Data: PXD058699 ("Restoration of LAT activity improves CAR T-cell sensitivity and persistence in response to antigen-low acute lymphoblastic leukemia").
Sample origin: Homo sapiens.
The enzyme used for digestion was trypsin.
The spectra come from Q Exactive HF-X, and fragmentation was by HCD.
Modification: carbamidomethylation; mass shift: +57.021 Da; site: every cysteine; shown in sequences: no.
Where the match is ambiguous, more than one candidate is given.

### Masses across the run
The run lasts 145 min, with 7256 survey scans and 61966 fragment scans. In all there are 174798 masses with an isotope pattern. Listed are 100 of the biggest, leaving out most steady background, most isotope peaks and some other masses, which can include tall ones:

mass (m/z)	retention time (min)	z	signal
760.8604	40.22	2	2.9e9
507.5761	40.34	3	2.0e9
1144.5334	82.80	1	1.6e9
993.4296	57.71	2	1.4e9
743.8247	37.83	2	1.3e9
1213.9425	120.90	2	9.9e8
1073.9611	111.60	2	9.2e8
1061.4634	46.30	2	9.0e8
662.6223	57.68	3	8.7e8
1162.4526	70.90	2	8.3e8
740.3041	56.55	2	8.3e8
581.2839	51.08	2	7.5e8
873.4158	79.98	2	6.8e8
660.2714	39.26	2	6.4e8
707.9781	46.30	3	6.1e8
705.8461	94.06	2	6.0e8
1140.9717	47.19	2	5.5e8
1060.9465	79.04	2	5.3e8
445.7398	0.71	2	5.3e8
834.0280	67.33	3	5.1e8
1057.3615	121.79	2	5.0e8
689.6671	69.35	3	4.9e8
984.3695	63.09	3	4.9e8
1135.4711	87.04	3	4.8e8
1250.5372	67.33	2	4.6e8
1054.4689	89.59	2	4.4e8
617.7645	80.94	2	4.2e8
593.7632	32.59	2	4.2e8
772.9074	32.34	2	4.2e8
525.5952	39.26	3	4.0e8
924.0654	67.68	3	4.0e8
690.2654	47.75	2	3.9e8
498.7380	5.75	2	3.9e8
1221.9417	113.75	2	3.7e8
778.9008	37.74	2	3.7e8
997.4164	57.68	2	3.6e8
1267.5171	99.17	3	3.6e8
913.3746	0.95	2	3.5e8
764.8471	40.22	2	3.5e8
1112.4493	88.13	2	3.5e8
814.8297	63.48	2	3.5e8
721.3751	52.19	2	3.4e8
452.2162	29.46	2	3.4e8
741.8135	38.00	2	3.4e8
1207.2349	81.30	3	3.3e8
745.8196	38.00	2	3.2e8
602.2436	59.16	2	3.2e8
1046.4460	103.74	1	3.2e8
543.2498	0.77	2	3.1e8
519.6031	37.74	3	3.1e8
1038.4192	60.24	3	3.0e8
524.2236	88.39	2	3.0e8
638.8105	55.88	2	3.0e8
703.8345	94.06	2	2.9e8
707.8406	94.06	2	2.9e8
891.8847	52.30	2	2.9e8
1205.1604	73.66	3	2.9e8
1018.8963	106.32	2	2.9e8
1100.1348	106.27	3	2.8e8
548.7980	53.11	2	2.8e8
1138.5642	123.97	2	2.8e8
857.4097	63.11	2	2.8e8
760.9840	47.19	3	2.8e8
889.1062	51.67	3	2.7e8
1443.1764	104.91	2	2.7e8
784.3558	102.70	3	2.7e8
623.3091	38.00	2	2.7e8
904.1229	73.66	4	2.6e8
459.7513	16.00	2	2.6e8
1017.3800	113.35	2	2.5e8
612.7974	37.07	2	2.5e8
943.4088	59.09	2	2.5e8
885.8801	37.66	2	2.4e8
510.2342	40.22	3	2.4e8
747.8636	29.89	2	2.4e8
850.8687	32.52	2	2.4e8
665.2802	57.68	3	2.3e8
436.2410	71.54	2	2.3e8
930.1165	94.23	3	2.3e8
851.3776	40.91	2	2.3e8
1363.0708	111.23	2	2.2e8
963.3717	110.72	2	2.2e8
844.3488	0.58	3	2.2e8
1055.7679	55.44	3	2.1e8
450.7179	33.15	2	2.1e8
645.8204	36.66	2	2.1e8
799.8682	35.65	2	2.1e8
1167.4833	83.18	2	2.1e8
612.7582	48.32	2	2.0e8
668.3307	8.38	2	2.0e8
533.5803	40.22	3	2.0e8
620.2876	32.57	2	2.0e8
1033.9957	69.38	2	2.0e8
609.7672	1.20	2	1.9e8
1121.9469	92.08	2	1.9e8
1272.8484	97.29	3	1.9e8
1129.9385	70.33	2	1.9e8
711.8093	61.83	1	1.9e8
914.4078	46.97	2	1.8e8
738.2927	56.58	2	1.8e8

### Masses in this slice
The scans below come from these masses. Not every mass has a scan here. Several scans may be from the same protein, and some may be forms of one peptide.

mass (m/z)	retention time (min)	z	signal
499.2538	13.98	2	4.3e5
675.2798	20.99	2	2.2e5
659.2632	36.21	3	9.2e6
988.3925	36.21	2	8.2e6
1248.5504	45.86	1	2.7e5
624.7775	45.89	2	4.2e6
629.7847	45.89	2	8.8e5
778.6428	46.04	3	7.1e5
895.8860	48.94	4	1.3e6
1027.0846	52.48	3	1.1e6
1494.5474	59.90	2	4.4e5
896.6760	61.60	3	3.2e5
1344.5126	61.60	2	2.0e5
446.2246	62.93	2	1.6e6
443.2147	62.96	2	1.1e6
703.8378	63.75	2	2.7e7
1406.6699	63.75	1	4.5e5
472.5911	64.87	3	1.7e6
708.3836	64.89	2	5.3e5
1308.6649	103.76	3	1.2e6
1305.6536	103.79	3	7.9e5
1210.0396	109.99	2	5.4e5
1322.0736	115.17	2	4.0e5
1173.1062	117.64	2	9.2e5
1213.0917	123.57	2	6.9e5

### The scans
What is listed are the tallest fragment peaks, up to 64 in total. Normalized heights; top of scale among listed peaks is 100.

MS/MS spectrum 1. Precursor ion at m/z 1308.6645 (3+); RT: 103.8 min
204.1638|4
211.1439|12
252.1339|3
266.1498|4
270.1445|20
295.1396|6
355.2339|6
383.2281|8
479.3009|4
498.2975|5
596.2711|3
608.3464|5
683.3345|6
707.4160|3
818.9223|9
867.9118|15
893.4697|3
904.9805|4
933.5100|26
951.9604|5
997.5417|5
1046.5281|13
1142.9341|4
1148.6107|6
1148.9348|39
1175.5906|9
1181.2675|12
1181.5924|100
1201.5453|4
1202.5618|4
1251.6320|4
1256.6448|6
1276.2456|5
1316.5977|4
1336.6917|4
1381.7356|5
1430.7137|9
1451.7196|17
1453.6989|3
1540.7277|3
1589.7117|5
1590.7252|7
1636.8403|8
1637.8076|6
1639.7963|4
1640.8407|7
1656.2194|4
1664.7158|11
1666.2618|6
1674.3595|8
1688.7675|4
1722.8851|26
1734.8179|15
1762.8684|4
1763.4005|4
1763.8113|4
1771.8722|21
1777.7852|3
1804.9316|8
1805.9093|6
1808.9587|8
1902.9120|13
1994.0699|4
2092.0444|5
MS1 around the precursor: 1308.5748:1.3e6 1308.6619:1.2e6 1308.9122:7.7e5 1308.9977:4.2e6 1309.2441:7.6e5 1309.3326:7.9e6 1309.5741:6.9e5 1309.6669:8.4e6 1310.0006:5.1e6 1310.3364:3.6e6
Peak labels:
252.1339  b3-H2O
266.1498  internal PPA
270.1445  b3
355.2339  a4
383.2281  b4
479.3009  y4
608.3464  y5
707.4160  y6
818.9223  y15-H3PO4²⁺
867.9118  y15²⁺
933.5100  y8
951.9604  y17²⁺
997.5417  y19-H3PO4²⁺
1046.5281  y19²⁺
1148.6107  y10
1540.7277  y13
1636.8403  y15-H3PO4
1674.3595  y31²⁺
1722.8851  y32²⁺
1734.8179  y15
1762.8684  y33-NH3²⁺
1804.9316  y17-H3PO4
1902.9120  y17
1994.0699  y19-H3PO4
2092.0444  y19
Putative peptide: TAPLPPASQTTPLQMALNGK(+4.03)PAPPPQS(+79.97)QSPEVEQLGR(+6.02)
ID confidence: low
Other possibilities: TAPLPPASQTTPLQMALNGK(+4.03)PAPPPQSQS(+79.97)PEVEQLGR(+6.02) (low)
From: Nuclear pore complex protein Nup98-Nup96 (NUP98, P52948)

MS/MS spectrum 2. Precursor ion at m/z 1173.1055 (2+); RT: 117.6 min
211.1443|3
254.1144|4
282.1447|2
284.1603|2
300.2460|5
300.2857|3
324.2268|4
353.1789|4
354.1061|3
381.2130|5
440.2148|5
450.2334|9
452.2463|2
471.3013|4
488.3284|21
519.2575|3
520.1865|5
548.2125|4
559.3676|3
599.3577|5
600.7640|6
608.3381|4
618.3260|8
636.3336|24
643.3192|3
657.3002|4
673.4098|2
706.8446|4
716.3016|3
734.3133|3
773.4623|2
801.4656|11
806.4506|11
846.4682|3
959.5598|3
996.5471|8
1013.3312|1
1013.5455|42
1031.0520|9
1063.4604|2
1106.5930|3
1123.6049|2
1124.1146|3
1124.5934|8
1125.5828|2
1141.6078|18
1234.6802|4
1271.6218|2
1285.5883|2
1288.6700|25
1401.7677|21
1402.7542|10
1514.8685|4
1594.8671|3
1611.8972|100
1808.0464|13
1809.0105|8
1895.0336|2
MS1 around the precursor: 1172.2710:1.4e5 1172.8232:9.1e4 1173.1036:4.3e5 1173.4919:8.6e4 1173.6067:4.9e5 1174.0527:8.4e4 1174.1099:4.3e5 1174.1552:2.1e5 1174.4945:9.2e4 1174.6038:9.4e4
Peak labels:
211.1443  internal PL
282.1447  internal PSP
284.1603  internal SPV
324.2268  internal PLL
353.1789  b4-H3PO4
354.1061  b3
381.2130  internal PSPV
440.2148  b5-H3PO4
471.3013  y4-NH3
488.3284  y4
520.1865  b5-H2O
559.3676  y5
599.3577  internal PLLFQ
636.3336  b7-H3PO4
673.4098  y6
716.3016  b7-H2O
734.3133  b7
801.4656  y7
806.4506  y14²⁺
846.4682  b9-H3PO4
959.5598  b10-H3PO4
996.5471  y18²⁺
1013.5455  y9
1031.0520  y19-H3PO4²⁺
1123.6049  y10-H2O
1124.1146  precursor-H3PO4²⁺
1124.5934  y10-NH3
1141.6078  y10
1234.6802  b12-H3PO4
1288.6700  y11
1401.7677  y12
1594.8671  y14-NH3
1611.8972  y14
1895.0336  y17
Putative peptide: SVS(+79.97)PSPVPLLFQPDQNAPPIR(+6.02)
ID confidence: fairly high
Other possibilities: S(+79.97)VSPSPVPLLFQPDQNAPPIR(+6.02) (very low)
From: Isoform 2 of Kinesin-like protein KIF23 (KIF23, Q02241-2) (or a close relative)

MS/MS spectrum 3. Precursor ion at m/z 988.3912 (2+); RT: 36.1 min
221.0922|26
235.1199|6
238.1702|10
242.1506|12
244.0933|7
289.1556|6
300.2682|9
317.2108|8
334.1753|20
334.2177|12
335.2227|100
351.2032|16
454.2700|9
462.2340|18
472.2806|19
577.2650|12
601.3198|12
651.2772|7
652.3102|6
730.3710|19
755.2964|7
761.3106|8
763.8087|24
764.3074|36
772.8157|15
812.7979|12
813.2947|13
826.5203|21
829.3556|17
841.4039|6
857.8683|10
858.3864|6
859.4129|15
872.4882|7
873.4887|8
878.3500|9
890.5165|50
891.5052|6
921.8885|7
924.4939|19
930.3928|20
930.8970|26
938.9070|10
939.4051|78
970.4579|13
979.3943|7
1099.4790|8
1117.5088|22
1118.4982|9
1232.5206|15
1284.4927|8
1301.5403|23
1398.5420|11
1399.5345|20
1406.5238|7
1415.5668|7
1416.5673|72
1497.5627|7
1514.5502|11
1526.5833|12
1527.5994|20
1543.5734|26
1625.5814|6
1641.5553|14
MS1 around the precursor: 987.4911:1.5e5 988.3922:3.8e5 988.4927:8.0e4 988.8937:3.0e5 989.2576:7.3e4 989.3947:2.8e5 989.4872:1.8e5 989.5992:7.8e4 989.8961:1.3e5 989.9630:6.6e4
Peak labels:
221.0922  b2
235.1199  internal HP
238.1702  y2
242.1506  internal LQ
244.0933  internal QD
317.2108  y3-H2O
334.1753  b3
335.2227  y3
454.2700  y4-H2O
462.2340  b4
472.2806  y4
577.2650  b5
601.3198  y5
651.2772  y11-H3PO4²⁺
730.3710  y6
761.3106  b7-H3PO4
772.8157  y13-H3PO4²⁺
812.7979  y13-H2O²⁺
813.2947  y13-NH3²⁺
829.3556  y14-H3PO4²⁺
841.4039  y7-H2O
857.8683  y15-H3PO4²⁺
859.4129  y7
878.3500  y14²⁺
939.4051  precursor-H3PO4²⁺
970.4579  y8-H2O
979.3943  precursor-H2O²⁺
1099.4790  y9-H2O
1117.5088  y9
1232.5206  y10
1301.5403  y11-H3PO4
1399.5345  y11
1406.5238  b12-H3PO4
1416.5673  y12-H3PO4
1514.5502  y12
1543.5734  b13-H3PO4
1625.5814  y13-NH3
1641.5553  b13
Putative peptide: YGLQDS(+79.97)DEEEEEHPSK(+4.03)
ID confidence: high
Other possibilities: none
From: Nuclear pore complex protein Nup98-Nup96 (NUP98, P52948)

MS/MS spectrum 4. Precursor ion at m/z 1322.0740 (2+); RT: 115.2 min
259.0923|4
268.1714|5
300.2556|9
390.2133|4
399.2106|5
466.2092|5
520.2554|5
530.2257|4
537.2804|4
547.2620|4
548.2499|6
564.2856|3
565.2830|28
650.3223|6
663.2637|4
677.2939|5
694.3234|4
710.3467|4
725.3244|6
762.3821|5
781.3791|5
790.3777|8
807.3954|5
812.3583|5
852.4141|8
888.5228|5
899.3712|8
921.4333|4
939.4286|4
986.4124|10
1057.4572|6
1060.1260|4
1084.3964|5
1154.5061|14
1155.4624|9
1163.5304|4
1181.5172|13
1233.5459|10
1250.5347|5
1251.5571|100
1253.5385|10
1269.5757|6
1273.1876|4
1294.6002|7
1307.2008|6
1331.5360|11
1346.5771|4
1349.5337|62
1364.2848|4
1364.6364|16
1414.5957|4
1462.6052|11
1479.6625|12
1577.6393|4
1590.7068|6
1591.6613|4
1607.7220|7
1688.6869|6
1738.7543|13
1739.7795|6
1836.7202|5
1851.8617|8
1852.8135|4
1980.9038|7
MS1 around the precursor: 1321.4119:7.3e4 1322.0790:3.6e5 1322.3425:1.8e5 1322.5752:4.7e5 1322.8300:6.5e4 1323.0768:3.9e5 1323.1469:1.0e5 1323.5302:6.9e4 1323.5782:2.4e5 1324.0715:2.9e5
Peak labels:
268.1714  y2
399.2106  y3
466.2092  b4
537.2804  a5
547.2620  b5-H2O
548.2499  b5-NH3
565.2830  b5
663.2637  y5
677.2939  b6-NH3
694.3234  b6
725.3244  y6-H3PO4
790.3777  b7-NH3
807.3954  b7
812.3583  y7-H3PO4
899.3712  y8-H3PO4
921.4333  b8-NH3
986.4124  y9-H3PO4
1057.4572  y10-H3PO4
1084.3964  y9
1154.5061  y11-H3PO4
1163.5304  b10-H2O
1181.5172  b10
1251.5571  y12-H3PO4
1294.6002  b11
1331.5360  y12-H2O
1349.5337  y12
1364.6364  y13-H3PO4
1462.6052  y13
1479.6625  y14-H3PO4
1577.6393  y14
1607.7220  y15-H3PO4
1688.6869  y15-NH3
1738.7543  y16-H3PO4
1836.7202  y16
1851.8617  y17-H3PO4
1980.9038  b18
Putative peptide: FFGNVELMQDLPPASSSCPS(+79.97)MSR(+6.02)
ID confidence: fairly high
Other possibilities: none
From: UPF0688 protein C1orf174 (C1orf174, Q8IYL3)

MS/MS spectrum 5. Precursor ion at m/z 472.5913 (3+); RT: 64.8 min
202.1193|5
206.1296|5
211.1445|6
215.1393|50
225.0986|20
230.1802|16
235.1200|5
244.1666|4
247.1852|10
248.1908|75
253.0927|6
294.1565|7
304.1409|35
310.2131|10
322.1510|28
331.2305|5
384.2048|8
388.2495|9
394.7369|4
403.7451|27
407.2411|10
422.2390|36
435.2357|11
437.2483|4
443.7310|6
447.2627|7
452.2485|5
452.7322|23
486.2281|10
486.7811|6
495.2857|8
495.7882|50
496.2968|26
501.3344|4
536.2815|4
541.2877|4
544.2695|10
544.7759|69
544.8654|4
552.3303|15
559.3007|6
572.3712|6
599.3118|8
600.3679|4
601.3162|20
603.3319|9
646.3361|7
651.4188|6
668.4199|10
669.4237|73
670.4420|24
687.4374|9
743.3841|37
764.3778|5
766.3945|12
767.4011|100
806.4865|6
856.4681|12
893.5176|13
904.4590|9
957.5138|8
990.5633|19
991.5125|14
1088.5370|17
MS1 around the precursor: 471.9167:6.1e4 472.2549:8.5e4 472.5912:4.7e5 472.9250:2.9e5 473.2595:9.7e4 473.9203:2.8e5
Peak labels:
211.1445  internal LP
215.1393  b2
225.0986  internal SH
230.1802  y2-H2O
235.1200  internal HP
248.1908  y2
304.1409  internal PSH-H2O
310.2131  b3-H2O
322.1510  internal PSH
331.2305  y3-H3PO4
384.2048  y7²⁺
388.2495  y4-H3PO4
403.7451  y8-H3PO4²⁺
435.2357  internal LPSH
443.7310  y8-H2O²⁺
447.2627  y9-H3PO4²⁺
452.7322  y8²⁺
486.2281  y4
495.7882  y10-H3PO4²⁺
501.3344  y5-H3PO4
544.7759  y10²⁺
552.3303  y11-H3PO4²⁺
572.3712  y6-H3PO4
599.3118  y5
601.3162  y11²⁺
669.4237  y7-H3PO4
767.4011  y7
806.4865  y8-H3PO4
893.5176  y9-H3PO4
904.4590  y8
990.5633  y10-H3PO4
1088.5370  y10
Putative peptide: ITLPSHPALGT(+79.97)PK(+4.03)
ID confidence: high
Other possibilities: none
From: Histone deacetylase complex subunit SAP130 (SAP130, Q9H0E3)

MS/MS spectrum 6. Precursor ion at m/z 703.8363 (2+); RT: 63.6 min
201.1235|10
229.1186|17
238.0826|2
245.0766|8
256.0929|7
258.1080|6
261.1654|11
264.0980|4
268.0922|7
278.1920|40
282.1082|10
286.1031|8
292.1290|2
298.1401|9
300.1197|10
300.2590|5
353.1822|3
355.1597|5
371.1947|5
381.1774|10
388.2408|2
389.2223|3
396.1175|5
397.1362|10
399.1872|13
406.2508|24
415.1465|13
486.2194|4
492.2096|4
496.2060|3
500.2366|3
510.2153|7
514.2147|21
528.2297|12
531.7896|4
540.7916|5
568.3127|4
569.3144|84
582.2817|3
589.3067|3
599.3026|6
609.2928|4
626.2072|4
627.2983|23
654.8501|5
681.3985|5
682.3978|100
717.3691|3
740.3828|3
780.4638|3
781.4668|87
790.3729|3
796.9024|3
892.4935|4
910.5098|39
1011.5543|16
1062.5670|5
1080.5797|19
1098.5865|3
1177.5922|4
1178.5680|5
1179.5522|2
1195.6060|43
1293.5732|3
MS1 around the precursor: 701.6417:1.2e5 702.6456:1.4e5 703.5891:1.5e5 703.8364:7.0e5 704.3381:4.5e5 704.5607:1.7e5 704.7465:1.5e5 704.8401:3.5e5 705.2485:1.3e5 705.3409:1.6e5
Peak labels:
201.1235  a2
229.1186  b2
261.1654  y2-NH3
278.1920  y2
292.1290  internal YQ
298.1401  b3-H3PO4
388.2408  y3-H2O
389.2223  y3-NH3
396.1175  b3
399.1872  b4-H3PO4
406.2508  y3
528.2297  b5-H3PO4
540.7916  y9-H3PO4²⁺
569.3144  y4
626.2072  b5
627.2983  b6-H3PO4
654.8501  precursor-H3PO4²⁺
682.3978  y5
740.3828  b7-H3PO4
781.4668  y6
892.4935  y7-H2O
910.5098  y7
1011.5543  y8
1080.5797  y9-H3PO4
1195.6060  y10-H3PO4
1293.5732  y10
Putative peptide: IDS(+79.97)TEVIYQPR(+6.02)
ID confidence: high
Other possibilities: none
From: Serine/threonine-protein kinase STK11 (STK11, Q15831)

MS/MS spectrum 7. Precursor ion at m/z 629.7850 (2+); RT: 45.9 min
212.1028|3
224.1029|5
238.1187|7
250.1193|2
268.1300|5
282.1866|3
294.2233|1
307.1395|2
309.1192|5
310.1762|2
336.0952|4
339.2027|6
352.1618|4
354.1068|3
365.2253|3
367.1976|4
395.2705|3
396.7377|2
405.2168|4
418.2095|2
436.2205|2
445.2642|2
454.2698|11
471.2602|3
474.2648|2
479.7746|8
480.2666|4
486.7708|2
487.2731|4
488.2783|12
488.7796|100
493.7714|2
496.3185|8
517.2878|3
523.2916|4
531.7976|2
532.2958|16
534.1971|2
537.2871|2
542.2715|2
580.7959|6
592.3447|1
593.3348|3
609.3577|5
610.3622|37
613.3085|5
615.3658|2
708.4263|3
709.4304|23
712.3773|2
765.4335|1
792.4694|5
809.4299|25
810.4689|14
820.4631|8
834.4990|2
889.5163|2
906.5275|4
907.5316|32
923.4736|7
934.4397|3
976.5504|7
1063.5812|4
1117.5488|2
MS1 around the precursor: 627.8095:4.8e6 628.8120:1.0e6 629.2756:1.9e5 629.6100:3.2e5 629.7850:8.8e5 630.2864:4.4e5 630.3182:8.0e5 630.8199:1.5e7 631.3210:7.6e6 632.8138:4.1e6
Peak labels:
238.1187  b3-H3PO4
282.1866  y2
336.0952  b3
352.1618  b4-H3PO4
405.2168  y7²⁺
542.2715  y4
580.7959  precursor-H3PO4²⁺
613.3085  y5
712.3773  y6
809.4299  y7
923.4736  y8
Putative peptide: AS(+79.97)PNPVAMETR(+6.02)
ID confidence: high
Other possibilities: none
From: Histone deacetylase complex subunit SAP130 (SAP130, Q9H0E3)

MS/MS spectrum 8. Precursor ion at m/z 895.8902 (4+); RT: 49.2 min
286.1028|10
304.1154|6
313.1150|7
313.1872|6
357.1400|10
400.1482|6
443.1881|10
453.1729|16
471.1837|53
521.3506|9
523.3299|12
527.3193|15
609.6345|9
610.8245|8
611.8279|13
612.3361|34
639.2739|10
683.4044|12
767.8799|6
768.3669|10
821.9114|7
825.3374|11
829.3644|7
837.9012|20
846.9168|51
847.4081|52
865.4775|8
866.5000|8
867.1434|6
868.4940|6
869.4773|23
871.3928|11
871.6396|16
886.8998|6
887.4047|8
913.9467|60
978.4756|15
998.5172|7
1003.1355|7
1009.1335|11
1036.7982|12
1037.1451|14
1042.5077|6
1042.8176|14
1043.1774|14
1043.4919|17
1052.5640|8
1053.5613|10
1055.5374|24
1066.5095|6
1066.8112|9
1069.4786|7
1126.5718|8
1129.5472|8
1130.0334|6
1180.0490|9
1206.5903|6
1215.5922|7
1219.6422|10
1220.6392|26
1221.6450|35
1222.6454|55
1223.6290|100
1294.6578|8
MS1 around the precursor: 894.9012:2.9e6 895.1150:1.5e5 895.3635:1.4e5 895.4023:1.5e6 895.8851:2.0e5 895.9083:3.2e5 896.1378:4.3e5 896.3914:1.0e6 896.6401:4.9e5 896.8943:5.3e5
Peak labels:
286.1028  b3-H2O
304.1154  b3
357.1400  b4-H2O
521.3506  y4
609.6345  y16³⁺
612.3361  y10²⁺
821.9114  y14²⁺
871.3928  precursor-H3PO4⁴⁺
871.6396  precursor-H3PO4⁴⁺ 13C
913.9467  y16²⁺
978.4756  y17²⁺
1042.5077  y18²⁺
1069.4786  y30³⁺
1129.5472  y20²⁺
1180.0490  y21²⁺
1206.5903  y22-H2O²⁺
1215.5922  y22²⁺
Putative peptide: SDTATGGES(+79.97)AGHATSSQEPSGCSDQR(+6.02)PAEDLNIR(+6.02)
ID confidence: low
Other possibilities: SDTAT(+79.97)GGESAGHATSSQEPSGCSDQR(+6.02)PAEDLNIR(+6.02) (very low); SDTATGGESAGHAT(+79.97)SSQEPSGCSDQR(+6.02)PAEDLNIR(+6.02) (very low)
From: UBX domain-containing protein 4 (UBXN4, Q92575), if the peptide is right

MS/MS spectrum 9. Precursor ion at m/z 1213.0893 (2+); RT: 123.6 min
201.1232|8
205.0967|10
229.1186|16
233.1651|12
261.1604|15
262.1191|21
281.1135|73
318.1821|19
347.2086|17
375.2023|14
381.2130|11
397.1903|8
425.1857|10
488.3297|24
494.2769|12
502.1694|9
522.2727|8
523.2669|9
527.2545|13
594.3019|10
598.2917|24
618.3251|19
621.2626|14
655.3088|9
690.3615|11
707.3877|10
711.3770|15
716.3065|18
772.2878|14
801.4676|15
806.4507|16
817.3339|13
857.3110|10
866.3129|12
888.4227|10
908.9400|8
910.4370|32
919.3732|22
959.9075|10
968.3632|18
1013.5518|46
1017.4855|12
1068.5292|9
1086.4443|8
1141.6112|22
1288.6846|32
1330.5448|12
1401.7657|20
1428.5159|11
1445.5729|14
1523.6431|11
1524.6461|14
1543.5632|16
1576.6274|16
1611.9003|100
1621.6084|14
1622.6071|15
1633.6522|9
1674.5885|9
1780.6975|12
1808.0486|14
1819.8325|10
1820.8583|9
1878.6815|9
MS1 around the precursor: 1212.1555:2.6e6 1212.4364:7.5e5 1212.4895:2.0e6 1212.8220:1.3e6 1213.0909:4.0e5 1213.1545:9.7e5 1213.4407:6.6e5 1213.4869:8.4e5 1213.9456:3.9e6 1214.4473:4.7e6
Peak labels:
381.2130  internal PSPV
488.3297  y4
716.3065  b7-H3PO4
801.4676  y7
806.4507  y14²⁺
1013.5518  y9
1141.6112  y10
1288.6846  y11
1401.7657  y12
1611.9003  y14
1808.0486  y16
Putative peptide: S(+79.97)VS(+79.97)PSPVPLLFQPDQNAPPIR(+6.02)
ID confidence: low
Other possibilities: S(+79.97)VSPS(+79.97)PVPLLFQPDQNAPPIR(+6.02) (very low); SVS(+79.97)PS(+79.97)PVPLLFQPDQNAPPIR(+6.02) (very low)
From: Isoform 2 of Kinesin-like protein KIF23 (KIF23, Q02241-2) (or a close relative)

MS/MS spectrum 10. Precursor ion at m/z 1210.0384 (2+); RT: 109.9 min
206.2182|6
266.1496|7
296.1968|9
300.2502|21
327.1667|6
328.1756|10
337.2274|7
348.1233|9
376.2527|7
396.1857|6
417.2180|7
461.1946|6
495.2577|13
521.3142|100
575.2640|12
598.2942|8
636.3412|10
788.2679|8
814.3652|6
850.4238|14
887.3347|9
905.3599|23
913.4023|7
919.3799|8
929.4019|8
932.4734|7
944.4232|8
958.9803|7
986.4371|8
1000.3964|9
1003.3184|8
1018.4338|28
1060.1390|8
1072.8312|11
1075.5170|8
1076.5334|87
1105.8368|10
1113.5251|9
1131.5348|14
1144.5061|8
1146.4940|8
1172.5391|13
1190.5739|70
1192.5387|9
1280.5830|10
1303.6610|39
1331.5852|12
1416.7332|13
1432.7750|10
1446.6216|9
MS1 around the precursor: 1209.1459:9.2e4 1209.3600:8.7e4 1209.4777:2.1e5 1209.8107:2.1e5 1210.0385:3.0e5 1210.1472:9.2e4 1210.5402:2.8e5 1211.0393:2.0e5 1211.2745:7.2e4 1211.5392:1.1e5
Peak labels:
337.2274  y3
417.2180  b4-H3PO4
521.3142  y5
636.3412  y6
850.4238  y8
905.3599  b8-H3PO4
944.4232  y17-NH3²⁺
1003.3184  b8
1018.4338  b9-H3PO4
1076.5334  y10
1131.5348  b10-H3PO4
1190.5739  y11
1303.6610  y12
1416.7332  y13
Putative peptide: VTFS(+79.97)EDDEIINPEDVDPSVGR(+6.02)
ID confidence: medium
Other possibilities: VT(+79.97)FSEDDEIINPEDVDPSVGR(+6.02) (very low)
From: Nuclear inhibitor of protein phosphatase 1 (PPP1R8, Q12972)

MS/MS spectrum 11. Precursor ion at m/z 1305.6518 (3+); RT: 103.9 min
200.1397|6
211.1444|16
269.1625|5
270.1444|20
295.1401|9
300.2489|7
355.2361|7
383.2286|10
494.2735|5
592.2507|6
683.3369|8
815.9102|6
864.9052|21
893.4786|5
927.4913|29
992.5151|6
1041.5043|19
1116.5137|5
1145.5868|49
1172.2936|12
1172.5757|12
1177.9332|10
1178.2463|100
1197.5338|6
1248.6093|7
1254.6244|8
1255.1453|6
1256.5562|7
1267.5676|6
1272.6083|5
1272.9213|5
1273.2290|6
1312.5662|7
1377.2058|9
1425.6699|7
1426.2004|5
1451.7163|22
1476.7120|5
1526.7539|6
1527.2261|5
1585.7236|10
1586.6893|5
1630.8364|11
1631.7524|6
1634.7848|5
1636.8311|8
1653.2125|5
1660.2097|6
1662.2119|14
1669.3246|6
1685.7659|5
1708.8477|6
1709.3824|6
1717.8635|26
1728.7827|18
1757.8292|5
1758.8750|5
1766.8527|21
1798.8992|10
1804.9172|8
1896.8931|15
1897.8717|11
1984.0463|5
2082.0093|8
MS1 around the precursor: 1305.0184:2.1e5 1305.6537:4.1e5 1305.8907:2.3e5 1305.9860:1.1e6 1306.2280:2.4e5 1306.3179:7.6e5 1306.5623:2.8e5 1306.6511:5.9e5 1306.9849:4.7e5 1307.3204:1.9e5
Peak labels:
211.1444  internal PL
270.1444  b3
355.2361  a4
383.2286  b4
815.9102  y15-H3PO4²⁺
864.9052  y15²⁺
927.4913  y8
992.5151  y19-H3PO4²⁺
1041.5043  y19²⁺
1145.5868  b12-NH3
1425.6699  y26²⁺
1526.7539  y28²⁺
1630.8364  y15-H3PO4
1631.7524  y14
1669.3246  y32-H3PO4²⁺
1717.8635  y33-H3PO4²⁺
1728.7827  y15
1757.8292  y33-H2O²⁺
1766.8527  y33²⁺
1798.8992  y17-H3PO4
1896.8931  y17
1984.0463  y19-H3PO4
2082.0093  y19
Putative peptide: TAPLPPASQTTPLQMALN(+0.98)GKPAPPPQSQS(+79.97)PEVEQLGR
ID confidence: fairly high
Other possibilities: none
From: Nuclear pore complex protein Nup98-Nup96 (NUP98, P52948)

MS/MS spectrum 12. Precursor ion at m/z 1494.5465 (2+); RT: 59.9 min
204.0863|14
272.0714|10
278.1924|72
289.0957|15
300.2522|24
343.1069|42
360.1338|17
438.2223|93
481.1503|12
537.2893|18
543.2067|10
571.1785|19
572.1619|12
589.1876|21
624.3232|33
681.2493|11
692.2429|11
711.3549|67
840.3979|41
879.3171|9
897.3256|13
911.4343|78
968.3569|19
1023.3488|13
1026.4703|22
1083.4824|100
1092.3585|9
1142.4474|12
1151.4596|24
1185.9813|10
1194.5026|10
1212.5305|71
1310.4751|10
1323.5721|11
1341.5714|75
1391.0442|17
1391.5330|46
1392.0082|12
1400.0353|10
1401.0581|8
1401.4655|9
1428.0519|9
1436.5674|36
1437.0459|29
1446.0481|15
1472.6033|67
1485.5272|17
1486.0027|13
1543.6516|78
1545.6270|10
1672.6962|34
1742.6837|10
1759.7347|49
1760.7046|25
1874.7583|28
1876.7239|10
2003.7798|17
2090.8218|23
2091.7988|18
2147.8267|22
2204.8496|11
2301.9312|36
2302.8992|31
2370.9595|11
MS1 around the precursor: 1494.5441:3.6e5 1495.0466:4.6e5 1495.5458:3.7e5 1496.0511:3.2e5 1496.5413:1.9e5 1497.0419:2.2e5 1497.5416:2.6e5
Peak labels:
272.0714  b2-NH3
278.1924  y2
289.0957  b2
343.1069  b3-NH3
360.1338  b3
438.2223  y3
537.2893  y4
543.2067  internal PGGSED
589.1876  b5-H3PO4
624.3232  y5
711.3549  y6
840.3979  y7
911.4343  y8
1026.4703  y9
1083.4824  y10
1142.4474  y22-H2O²⁺
1151.4596  y22²⁺
1185.9813  y23-H3PO4²⁺
1194.5026  y11-H2O
1212.5305  y11
1323.5721  y12-H2O
1341.5714  y12
1472.6033  y13
1485.5272  precursor-H2O²⁺
1486.0027  precursor-NH3²⁺
1543.6516  y14
1672.6962  y15
1742.6837  y16-NH3
1759.7347  y16
1874.7583  y17
2003.7798  y18
2090.8218  y19
2147.8267  y20
2204.8496  y21
2301.9312  y22
2370.9595  y23-H3PO4
Putative peptide: QCACS(+79.97)PGGSEDSEAMEEGDAESSVCPR(+6.02)
ID confidence: high
Other possibilities: none
From: F-box only protein 38 (FBXO38, Q6PIJ6)

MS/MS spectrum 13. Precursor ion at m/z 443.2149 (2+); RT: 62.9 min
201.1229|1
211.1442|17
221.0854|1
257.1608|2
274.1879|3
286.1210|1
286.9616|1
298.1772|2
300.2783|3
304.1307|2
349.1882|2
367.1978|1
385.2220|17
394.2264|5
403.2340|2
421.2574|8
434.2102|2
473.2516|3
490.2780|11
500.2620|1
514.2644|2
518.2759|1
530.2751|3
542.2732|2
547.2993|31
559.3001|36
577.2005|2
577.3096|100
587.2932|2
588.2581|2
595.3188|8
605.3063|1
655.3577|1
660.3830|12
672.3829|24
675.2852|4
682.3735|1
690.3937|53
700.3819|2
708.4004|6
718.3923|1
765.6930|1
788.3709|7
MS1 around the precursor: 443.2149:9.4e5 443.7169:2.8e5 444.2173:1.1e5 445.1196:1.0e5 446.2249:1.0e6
Peak labels:
201.1229  internal LS
211.1442  b2
257.1608  y2-NH3
274.1879  y2
286.1210  y4-NH3²⁺
298.1772  b3
367.1978  b4-H3PO4
394.2264  precursor-H3PO4²⁺
421.2574  y3
434.2102  precursor-H2O²⁺
490.2780  y4-H3PO4
514.2644  b5-H3PO4
577.3096  y5-H3PO4
588.2581  y4
675.2852  y5
690.3937  y6-H3PO4
788.3709  y6
Putative peptide: PLSS(+79.97)FVR
ID confidence: fairly high
Other possibilities: none

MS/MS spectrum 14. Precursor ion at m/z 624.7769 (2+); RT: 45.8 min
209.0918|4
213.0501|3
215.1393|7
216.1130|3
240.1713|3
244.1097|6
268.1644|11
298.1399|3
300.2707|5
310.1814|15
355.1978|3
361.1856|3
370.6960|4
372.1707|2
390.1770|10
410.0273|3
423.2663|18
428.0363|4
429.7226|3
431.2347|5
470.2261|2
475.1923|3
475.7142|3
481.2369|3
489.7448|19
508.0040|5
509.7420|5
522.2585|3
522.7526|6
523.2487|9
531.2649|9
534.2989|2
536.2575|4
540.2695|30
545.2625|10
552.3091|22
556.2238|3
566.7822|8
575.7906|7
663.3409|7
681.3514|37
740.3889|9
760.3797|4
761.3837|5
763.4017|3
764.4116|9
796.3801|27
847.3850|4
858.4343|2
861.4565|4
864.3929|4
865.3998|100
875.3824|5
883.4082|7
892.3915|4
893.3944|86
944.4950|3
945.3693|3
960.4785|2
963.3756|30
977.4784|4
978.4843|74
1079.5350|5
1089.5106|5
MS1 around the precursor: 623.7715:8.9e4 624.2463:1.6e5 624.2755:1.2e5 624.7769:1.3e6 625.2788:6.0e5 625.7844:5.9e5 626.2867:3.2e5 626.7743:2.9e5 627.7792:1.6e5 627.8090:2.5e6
Peak labels:
215.1393  internal TI
268.1644  b3-H2O
310.1814  y2
355.1978  b4-H3PO4
390.1770  y6-NH3²⁺
423.2663  y3
470.2261  b5-H3PO4
489.7448  y8-H3PO4²⁺
534.2989  y4-H2O
540.2695  y9-H3PO4²⁺
552.3091  y4
575.7906  precursor-H3PO4²⁺
663.3409  y5-H2O
681.3514  y5
796.3801  y6
865.3998  y7-H3PO4
945.3693  y7-H2O
963.3756  y7
978.4843  y8-H3PO4
1079.5350  y9-H3PO4
Putative peptide: ATIS(+79.97)DEEIER(+6.02)
ID confidence: high
Other possibilities: none
From: Charged multivesicular body protein 2b (CHMP2B, Q9UQN3)

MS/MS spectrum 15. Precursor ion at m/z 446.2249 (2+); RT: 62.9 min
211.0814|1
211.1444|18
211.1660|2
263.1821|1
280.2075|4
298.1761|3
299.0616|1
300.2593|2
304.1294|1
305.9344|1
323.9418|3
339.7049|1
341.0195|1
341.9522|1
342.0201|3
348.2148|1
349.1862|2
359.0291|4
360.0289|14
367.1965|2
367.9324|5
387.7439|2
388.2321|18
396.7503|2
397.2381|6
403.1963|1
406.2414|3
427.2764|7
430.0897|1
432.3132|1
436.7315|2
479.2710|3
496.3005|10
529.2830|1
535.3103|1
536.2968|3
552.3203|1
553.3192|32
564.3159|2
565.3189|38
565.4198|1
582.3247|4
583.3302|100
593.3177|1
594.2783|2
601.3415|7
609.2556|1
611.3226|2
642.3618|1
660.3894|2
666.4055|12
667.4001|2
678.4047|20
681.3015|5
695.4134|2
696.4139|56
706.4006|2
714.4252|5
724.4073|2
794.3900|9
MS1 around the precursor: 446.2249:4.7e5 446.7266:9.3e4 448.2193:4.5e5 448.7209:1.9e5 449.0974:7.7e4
Peak labels: nothing assigned
Putative peptide: none found

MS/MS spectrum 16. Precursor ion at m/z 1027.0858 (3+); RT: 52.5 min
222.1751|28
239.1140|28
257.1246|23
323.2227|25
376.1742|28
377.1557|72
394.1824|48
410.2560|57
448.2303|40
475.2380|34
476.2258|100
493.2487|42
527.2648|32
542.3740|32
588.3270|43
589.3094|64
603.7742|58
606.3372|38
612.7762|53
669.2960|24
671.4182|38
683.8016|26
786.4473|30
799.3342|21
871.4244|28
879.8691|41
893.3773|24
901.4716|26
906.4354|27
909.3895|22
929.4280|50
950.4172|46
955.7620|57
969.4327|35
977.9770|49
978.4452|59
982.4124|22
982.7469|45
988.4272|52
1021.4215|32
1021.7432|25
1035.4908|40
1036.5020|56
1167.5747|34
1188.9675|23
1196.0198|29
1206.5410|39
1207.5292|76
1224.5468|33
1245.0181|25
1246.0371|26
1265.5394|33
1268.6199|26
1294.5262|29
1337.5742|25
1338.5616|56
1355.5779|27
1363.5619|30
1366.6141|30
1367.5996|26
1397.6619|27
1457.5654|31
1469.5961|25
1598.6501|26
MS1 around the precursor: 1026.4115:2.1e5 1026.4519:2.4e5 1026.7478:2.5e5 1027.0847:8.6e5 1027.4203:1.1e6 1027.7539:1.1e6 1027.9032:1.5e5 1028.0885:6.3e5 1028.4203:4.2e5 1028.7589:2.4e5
Peak labels:
222.1751  y2
239.1140  b2-H2O
257.1246  b2
323.2227  y3
376.1742  b3-H2O
377.1557  b3-NH3
394.1824  b3
410.2560  y4
475.2380  b4-H2O
476.2258  b4-NH3
493.2487  b4
542.3740  y5
588.3270  b5-H2O
589.3094  b5-NH3
603.7742  b11-H2O²⁺
606.3372  b5
612.7762  b11²⁺
669.2960  b12-H2O²⁺
671.4182  y6
683.8016  y12-H3PO4²⁺
786.4473  y7
799.3342  b14-H2O²⁺
901.4716  y8
906.4354  b8-NH3
1021.4215  precursor-NH3³⁺
1206.5410  b11-H2O
1207.5292  b11-NH3
1224.5468  b11
1245.0181  y22-H3PO4²⁺
1265.5394  y11-H3PO4
1337.5742  b12-H2O
1338.5616  b12-NH3
1355.5779  b12
1366.6141  y12-H3PO4
1469.5961  b13-NH3
1598.6501  b14-NH3
Putative peptide: QQHVISTEEGDMMETNS(+79.97)T(+79.97)DDEK(+4.03)STAK(+4.03)
ID confidence: medium
Other possibilities: QQHVISTEEGDMMET(+79.97)NS(+79.97)TDDEK(+4.03)STAK(+4.03) (very low); QQHVISTEEGDMMET(+79.97)NST(+79.97)DDEK(+4.03)STAK(+4.03) (very low)
From: Histone deacetylase complex subunit SAP130 (SAP130, Q9H0E3)

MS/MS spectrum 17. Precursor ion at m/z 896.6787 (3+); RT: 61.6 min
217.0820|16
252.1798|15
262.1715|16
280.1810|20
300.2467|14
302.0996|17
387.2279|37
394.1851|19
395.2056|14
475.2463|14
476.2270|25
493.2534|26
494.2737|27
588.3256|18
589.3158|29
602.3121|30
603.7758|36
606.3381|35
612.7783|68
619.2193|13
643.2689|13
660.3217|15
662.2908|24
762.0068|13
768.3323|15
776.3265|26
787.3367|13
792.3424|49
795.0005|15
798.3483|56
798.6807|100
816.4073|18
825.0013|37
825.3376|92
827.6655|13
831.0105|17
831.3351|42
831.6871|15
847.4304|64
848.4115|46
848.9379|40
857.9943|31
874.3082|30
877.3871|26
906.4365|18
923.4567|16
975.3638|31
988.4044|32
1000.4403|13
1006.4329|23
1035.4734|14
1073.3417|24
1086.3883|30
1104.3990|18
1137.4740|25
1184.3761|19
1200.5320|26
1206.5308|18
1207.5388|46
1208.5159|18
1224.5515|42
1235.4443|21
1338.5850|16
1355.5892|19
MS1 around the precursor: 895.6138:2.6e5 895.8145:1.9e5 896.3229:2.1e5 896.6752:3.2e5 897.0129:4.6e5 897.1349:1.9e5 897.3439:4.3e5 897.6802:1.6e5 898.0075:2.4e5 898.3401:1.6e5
Peak labels:
262.1715  y2-H2O
280.1810  y2
302.0996  internal EGD
394.1851  b3
395.2056  y3
475.2463  b4-H2O
476.2270  b4-NH3
493.2534  b4
588.3256  b5-H2O
589.3158  b5-NH3
603.7758  b11-H2O²⁺
606.3381  b5
612.7783  b11²⁺
874.3082  y7-H3PO4
906.4365  b8-NH3
923.4567  b8
975.3638  y8-H3PO4
1035.4734  b9-NH3
1073.3417  y8
1104.3990  y9-H3PO4
1184.3761  y9-H2O
1206.5308  b11-H2O
1207.5388  b11-NH3
1224.5515  b11
1235.4443  y10-H3PO4
1355.5892  b12
Putative peptide: QQHVISTEEGDMMETNS(+79.97)T(+79.97)DDEK(+4.03)
ID confidence: fairly high
Other possibilities: none
From: Histone deacetylase complex subunit SAP130 (SAP130, Q9H0E3)

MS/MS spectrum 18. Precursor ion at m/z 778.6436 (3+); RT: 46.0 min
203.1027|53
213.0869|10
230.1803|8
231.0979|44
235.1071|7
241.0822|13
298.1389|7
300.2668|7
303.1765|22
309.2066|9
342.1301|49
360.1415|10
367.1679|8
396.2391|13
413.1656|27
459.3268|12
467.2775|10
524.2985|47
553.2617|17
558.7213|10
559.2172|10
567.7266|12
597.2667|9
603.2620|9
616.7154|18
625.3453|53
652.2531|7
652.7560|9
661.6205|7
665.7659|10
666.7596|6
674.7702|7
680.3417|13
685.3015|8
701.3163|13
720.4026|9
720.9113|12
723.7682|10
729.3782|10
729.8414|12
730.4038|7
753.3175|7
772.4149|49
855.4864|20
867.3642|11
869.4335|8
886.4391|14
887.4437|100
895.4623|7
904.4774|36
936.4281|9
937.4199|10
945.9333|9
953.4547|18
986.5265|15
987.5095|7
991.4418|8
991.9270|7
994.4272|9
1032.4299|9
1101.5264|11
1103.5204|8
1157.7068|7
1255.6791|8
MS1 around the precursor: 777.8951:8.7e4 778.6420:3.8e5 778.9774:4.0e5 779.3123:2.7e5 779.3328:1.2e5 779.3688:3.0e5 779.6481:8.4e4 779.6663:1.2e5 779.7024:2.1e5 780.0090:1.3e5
Peak labels:
203.1027  a2
213.0869  b2-H2O
231.0979  b2
309.2066  y3
396.2391  y4
467.2775  y5
524.2985  y6
597.2667  b6
625.3453  y7
685.3015  y13²⁺
753.3175  b8-H3PO4
772.4149  y8
867.3642  b9-H3PO4
869.4335  y9-H2O
887.4437  y9
1101.5264  y11
Putative peptide: TEGTAHS(+79.97)SNTS(+79.97)DVDFTGASSAK(+4.03)
ID confidence: very low
Other possibilities: TEGTAHSS(+79.97)NTS(+79.97)DVDFTGASSAK(+4.03) (very low); TEGTAHS(+79.97)SNT(+79.97)SDVDFTGASSAK(+4.03) (very low); TEGTAHSS(+79.97)NT(+79.97)SDVDFTGASSAK(+4.03) (very low)
From: Metal-response element-binding transcription factor 2 (MTF2, Q9Y483)

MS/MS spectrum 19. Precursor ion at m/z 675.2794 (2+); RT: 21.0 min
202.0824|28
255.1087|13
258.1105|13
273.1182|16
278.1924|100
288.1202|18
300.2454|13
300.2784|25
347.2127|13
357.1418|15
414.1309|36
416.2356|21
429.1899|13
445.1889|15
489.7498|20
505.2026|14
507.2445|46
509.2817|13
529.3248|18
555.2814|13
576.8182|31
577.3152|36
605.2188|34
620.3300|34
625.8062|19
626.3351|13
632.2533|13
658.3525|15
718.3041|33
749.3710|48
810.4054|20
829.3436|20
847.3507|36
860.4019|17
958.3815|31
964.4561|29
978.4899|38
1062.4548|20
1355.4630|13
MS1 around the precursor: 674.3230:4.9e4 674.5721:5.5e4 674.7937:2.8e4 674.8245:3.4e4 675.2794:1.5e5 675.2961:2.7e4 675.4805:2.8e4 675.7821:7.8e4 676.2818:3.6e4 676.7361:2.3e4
Peak labels:
258.1105  internal QE
278.1924  y2
288.1202  b3
347.2127  y3-H3PO4
357.1418  b4-H2O
445.1889  y3
507.2445  y4-H3PO4
605.2188  y4
620.3300  y5-H3PO4
632.2533  b6
718.3041  y5
749.3710  y6-H3PO4
829.3436  y6-H2O
847.3507  y6
958.3815  y7-NH3
964.4561  y8-H3PO4
1062.4548  y8
Putative peptide: ADTSQEICS(+79.97)PR(+6.02)
ID confidence: high
Other possibilities: none
From: Nuclear pore complex protein Nup98-Nup96 (NUP98, P52948)

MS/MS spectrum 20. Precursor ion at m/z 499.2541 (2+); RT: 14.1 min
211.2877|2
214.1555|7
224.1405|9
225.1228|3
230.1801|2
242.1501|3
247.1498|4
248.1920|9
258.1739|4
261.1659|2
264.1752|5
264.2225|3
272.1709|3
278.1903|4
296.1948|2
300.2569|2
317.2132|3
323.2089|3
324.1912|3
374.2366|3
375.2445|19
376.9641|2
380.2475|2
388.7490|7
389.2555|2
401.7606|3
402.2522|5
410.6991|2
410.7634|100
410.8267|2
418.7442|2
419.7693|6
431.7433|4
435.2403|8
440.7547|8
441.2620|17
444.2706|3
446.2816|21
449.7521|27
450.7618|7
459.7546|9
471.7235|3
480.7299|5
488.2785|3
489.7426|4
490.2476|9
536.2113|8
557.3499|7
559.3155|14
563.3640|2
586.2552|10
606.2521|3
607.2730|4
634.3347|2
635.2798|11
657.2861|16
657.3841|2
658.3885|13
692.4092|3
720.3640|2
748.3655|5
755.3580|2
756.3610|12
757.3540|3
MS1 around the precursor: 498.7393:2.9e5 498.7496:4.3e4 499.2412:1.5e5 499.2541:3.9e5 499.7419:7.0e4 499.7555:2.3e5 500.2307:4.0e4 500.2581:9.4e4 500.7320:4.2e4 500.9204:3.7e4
Peak labels:
214.1555  a2
224.1405  b2-H2O
225.1228  b2-NH3
230.1801  y2-H2O
242.1501  b2
248.1920  y2
317.2132  y3-H3PO4
323.2089  b3-H2O
324.1912  b3-NH3
488.2785  y5-H3PO4
490.2476  precursor-H2O²⁺
559.3155  y6-H3PO4
586.2552  y5
657.2861  y6
658.3885  y7-H3PO4
756.3610  y7
Putative peptide: QLVAGNS(+79.97)PK(+4.03)
ID confidence: high
Other possibilities: none
From: Ribosomal RNA processing protein 36 homolog (RRP36, Q96EU6)

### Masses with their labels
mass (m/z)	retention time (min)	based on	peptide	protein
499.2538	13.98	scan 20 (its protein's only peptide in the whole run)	QLVAGNS(+79.97)PK(+4.03)	RRP36 (rests on one peptide)
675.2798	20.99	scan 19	ADTSQEICS(+79.97)PR(+6.02)	NUP98
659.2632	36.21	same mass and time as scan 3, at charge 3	YGLQDS(+79.97)DEEEEEHPSK(+4.03)	NUP98
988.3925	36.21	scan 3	YGLQDS(+79.97)DEEEEEHPSK(+4.03)	NUP98
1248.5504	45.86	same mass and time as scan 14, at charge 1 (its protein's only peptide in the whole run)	ATIS(+79.97)DEEIER(+6.02)	CHMP2B (rests on one peptide)
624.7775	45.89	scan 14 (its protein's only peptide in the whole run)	ATIS(+79.97)DEEIER(+6.02)	CHMP2B (rests on one peptide)
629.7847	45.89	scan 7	AS(+79.97)PNPVAMETR(+6.02)	SAP130
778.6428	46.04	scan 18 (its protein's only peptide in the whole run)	TEGTAHS(+79.97)SNTS(+79.97)DVDFTGASSAK(+4.03) (site uncertain)	MTF2 (rests on one peptide)
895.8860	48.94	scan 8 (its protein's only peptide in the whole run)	SDTATGGES(+79.97)AGHATSSQEPSGCSDQR(+6.02)PAEDLNIR(+6.02) (only a guess)	UBXN4, if the peptide is right (rests on one peptide)
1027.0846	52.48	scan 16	QQHVISTEEGDMMETNS(+79.97)T(+79.97)DDEK(+4.03)STAK(+4.03) (site uncertain)	SAP130
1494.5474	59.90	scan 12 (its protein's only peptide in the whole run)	QCACS(+79.97)PGGSEDSEAMEEGDAESSVCPR(+6.02)	FBXO38 (rests on one peptide)
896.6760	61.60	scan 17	QQHVISTEEGDMMETNS(+79.97)T(+79.97)DDEK(+4.03)	SAP130
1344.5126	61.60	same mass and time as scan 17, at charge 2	QQHVISTEEGDMMETNS(+79.97)T(+79.97)DDEK(+4.03)	SAP130
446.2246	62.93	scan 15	not assigned	-
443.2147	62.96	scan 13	PLSS(+79.97)FVR	-
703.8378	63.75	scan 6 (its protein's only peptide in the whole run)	IDS(+79.97)TEVIYQPR(+6.02)	STK11 (rests on one peptide)
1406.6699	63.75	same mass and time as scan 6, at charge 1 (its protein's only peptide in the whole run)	IDS(+79.97)TEVIYQPR(+6.02)	STK11 (rests on one peptide)
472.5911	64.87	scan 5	ITLPSHPALGT(+79.97)PK(+4.03)	SAP130
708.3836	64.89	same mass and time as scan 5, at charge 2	ITLPSHPALGT(+79.97)PK(+4.03)	SAP130
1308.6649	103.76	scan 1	TAPLPPASQTTPLQMALNGK(+4.03)PAPPPQS(+79.97)QSPEVEQLGR(+6.02) (site uncertain)	NUP98
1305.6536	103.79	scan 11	TAPLPPASQTTPLQMALN(+0.98)GKPAPPPQSQS(+79.97)PEVEQLGR	NUP98
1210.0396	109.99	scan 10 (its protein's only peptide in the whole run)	VTFS(+79.97)EDDEIINPEDVDPSVGR(+6.02) (site uncertain)	PPP1R8 (rests on one peptide)
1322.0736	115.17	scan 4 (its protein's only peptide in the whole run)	FFGNVELMQDLPPASSSCPS(+79.97)MSR(+6.02)	C1orf174 (rests on one peptide)
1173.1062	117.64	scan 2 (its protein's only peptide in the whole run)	SVS(+79.97)PSPVPLLFQPDQNAPPIR(+6.02) (site uncertain)	KIF23 (or a close relative) (rests on one peptide)
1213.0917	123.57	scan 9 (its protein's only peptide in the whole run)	S(+79.97)VS(+79.97)PSPVPLLFQPDQNAPPIR(+6.02) (site uncertain)	KIF23 (or a close relative) (rests on one peptide)

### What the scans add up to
- Scans 1, 3, 11 and 19: 3 peptides of Nuclear pore complex protein Nup98-Nup96 (NUP98, P52948). These scans cover residues 883-898, 906-942 and 1020-1030 of its 1817 residues.
- Scans 5, 7, 16 and 17: 4 peptides of Histone deacetylase complex subunit SAP130 (SAP130, Q9H0E3). These scans cover residues 345-357, 464-474 and 839-864 of its 1048 residues.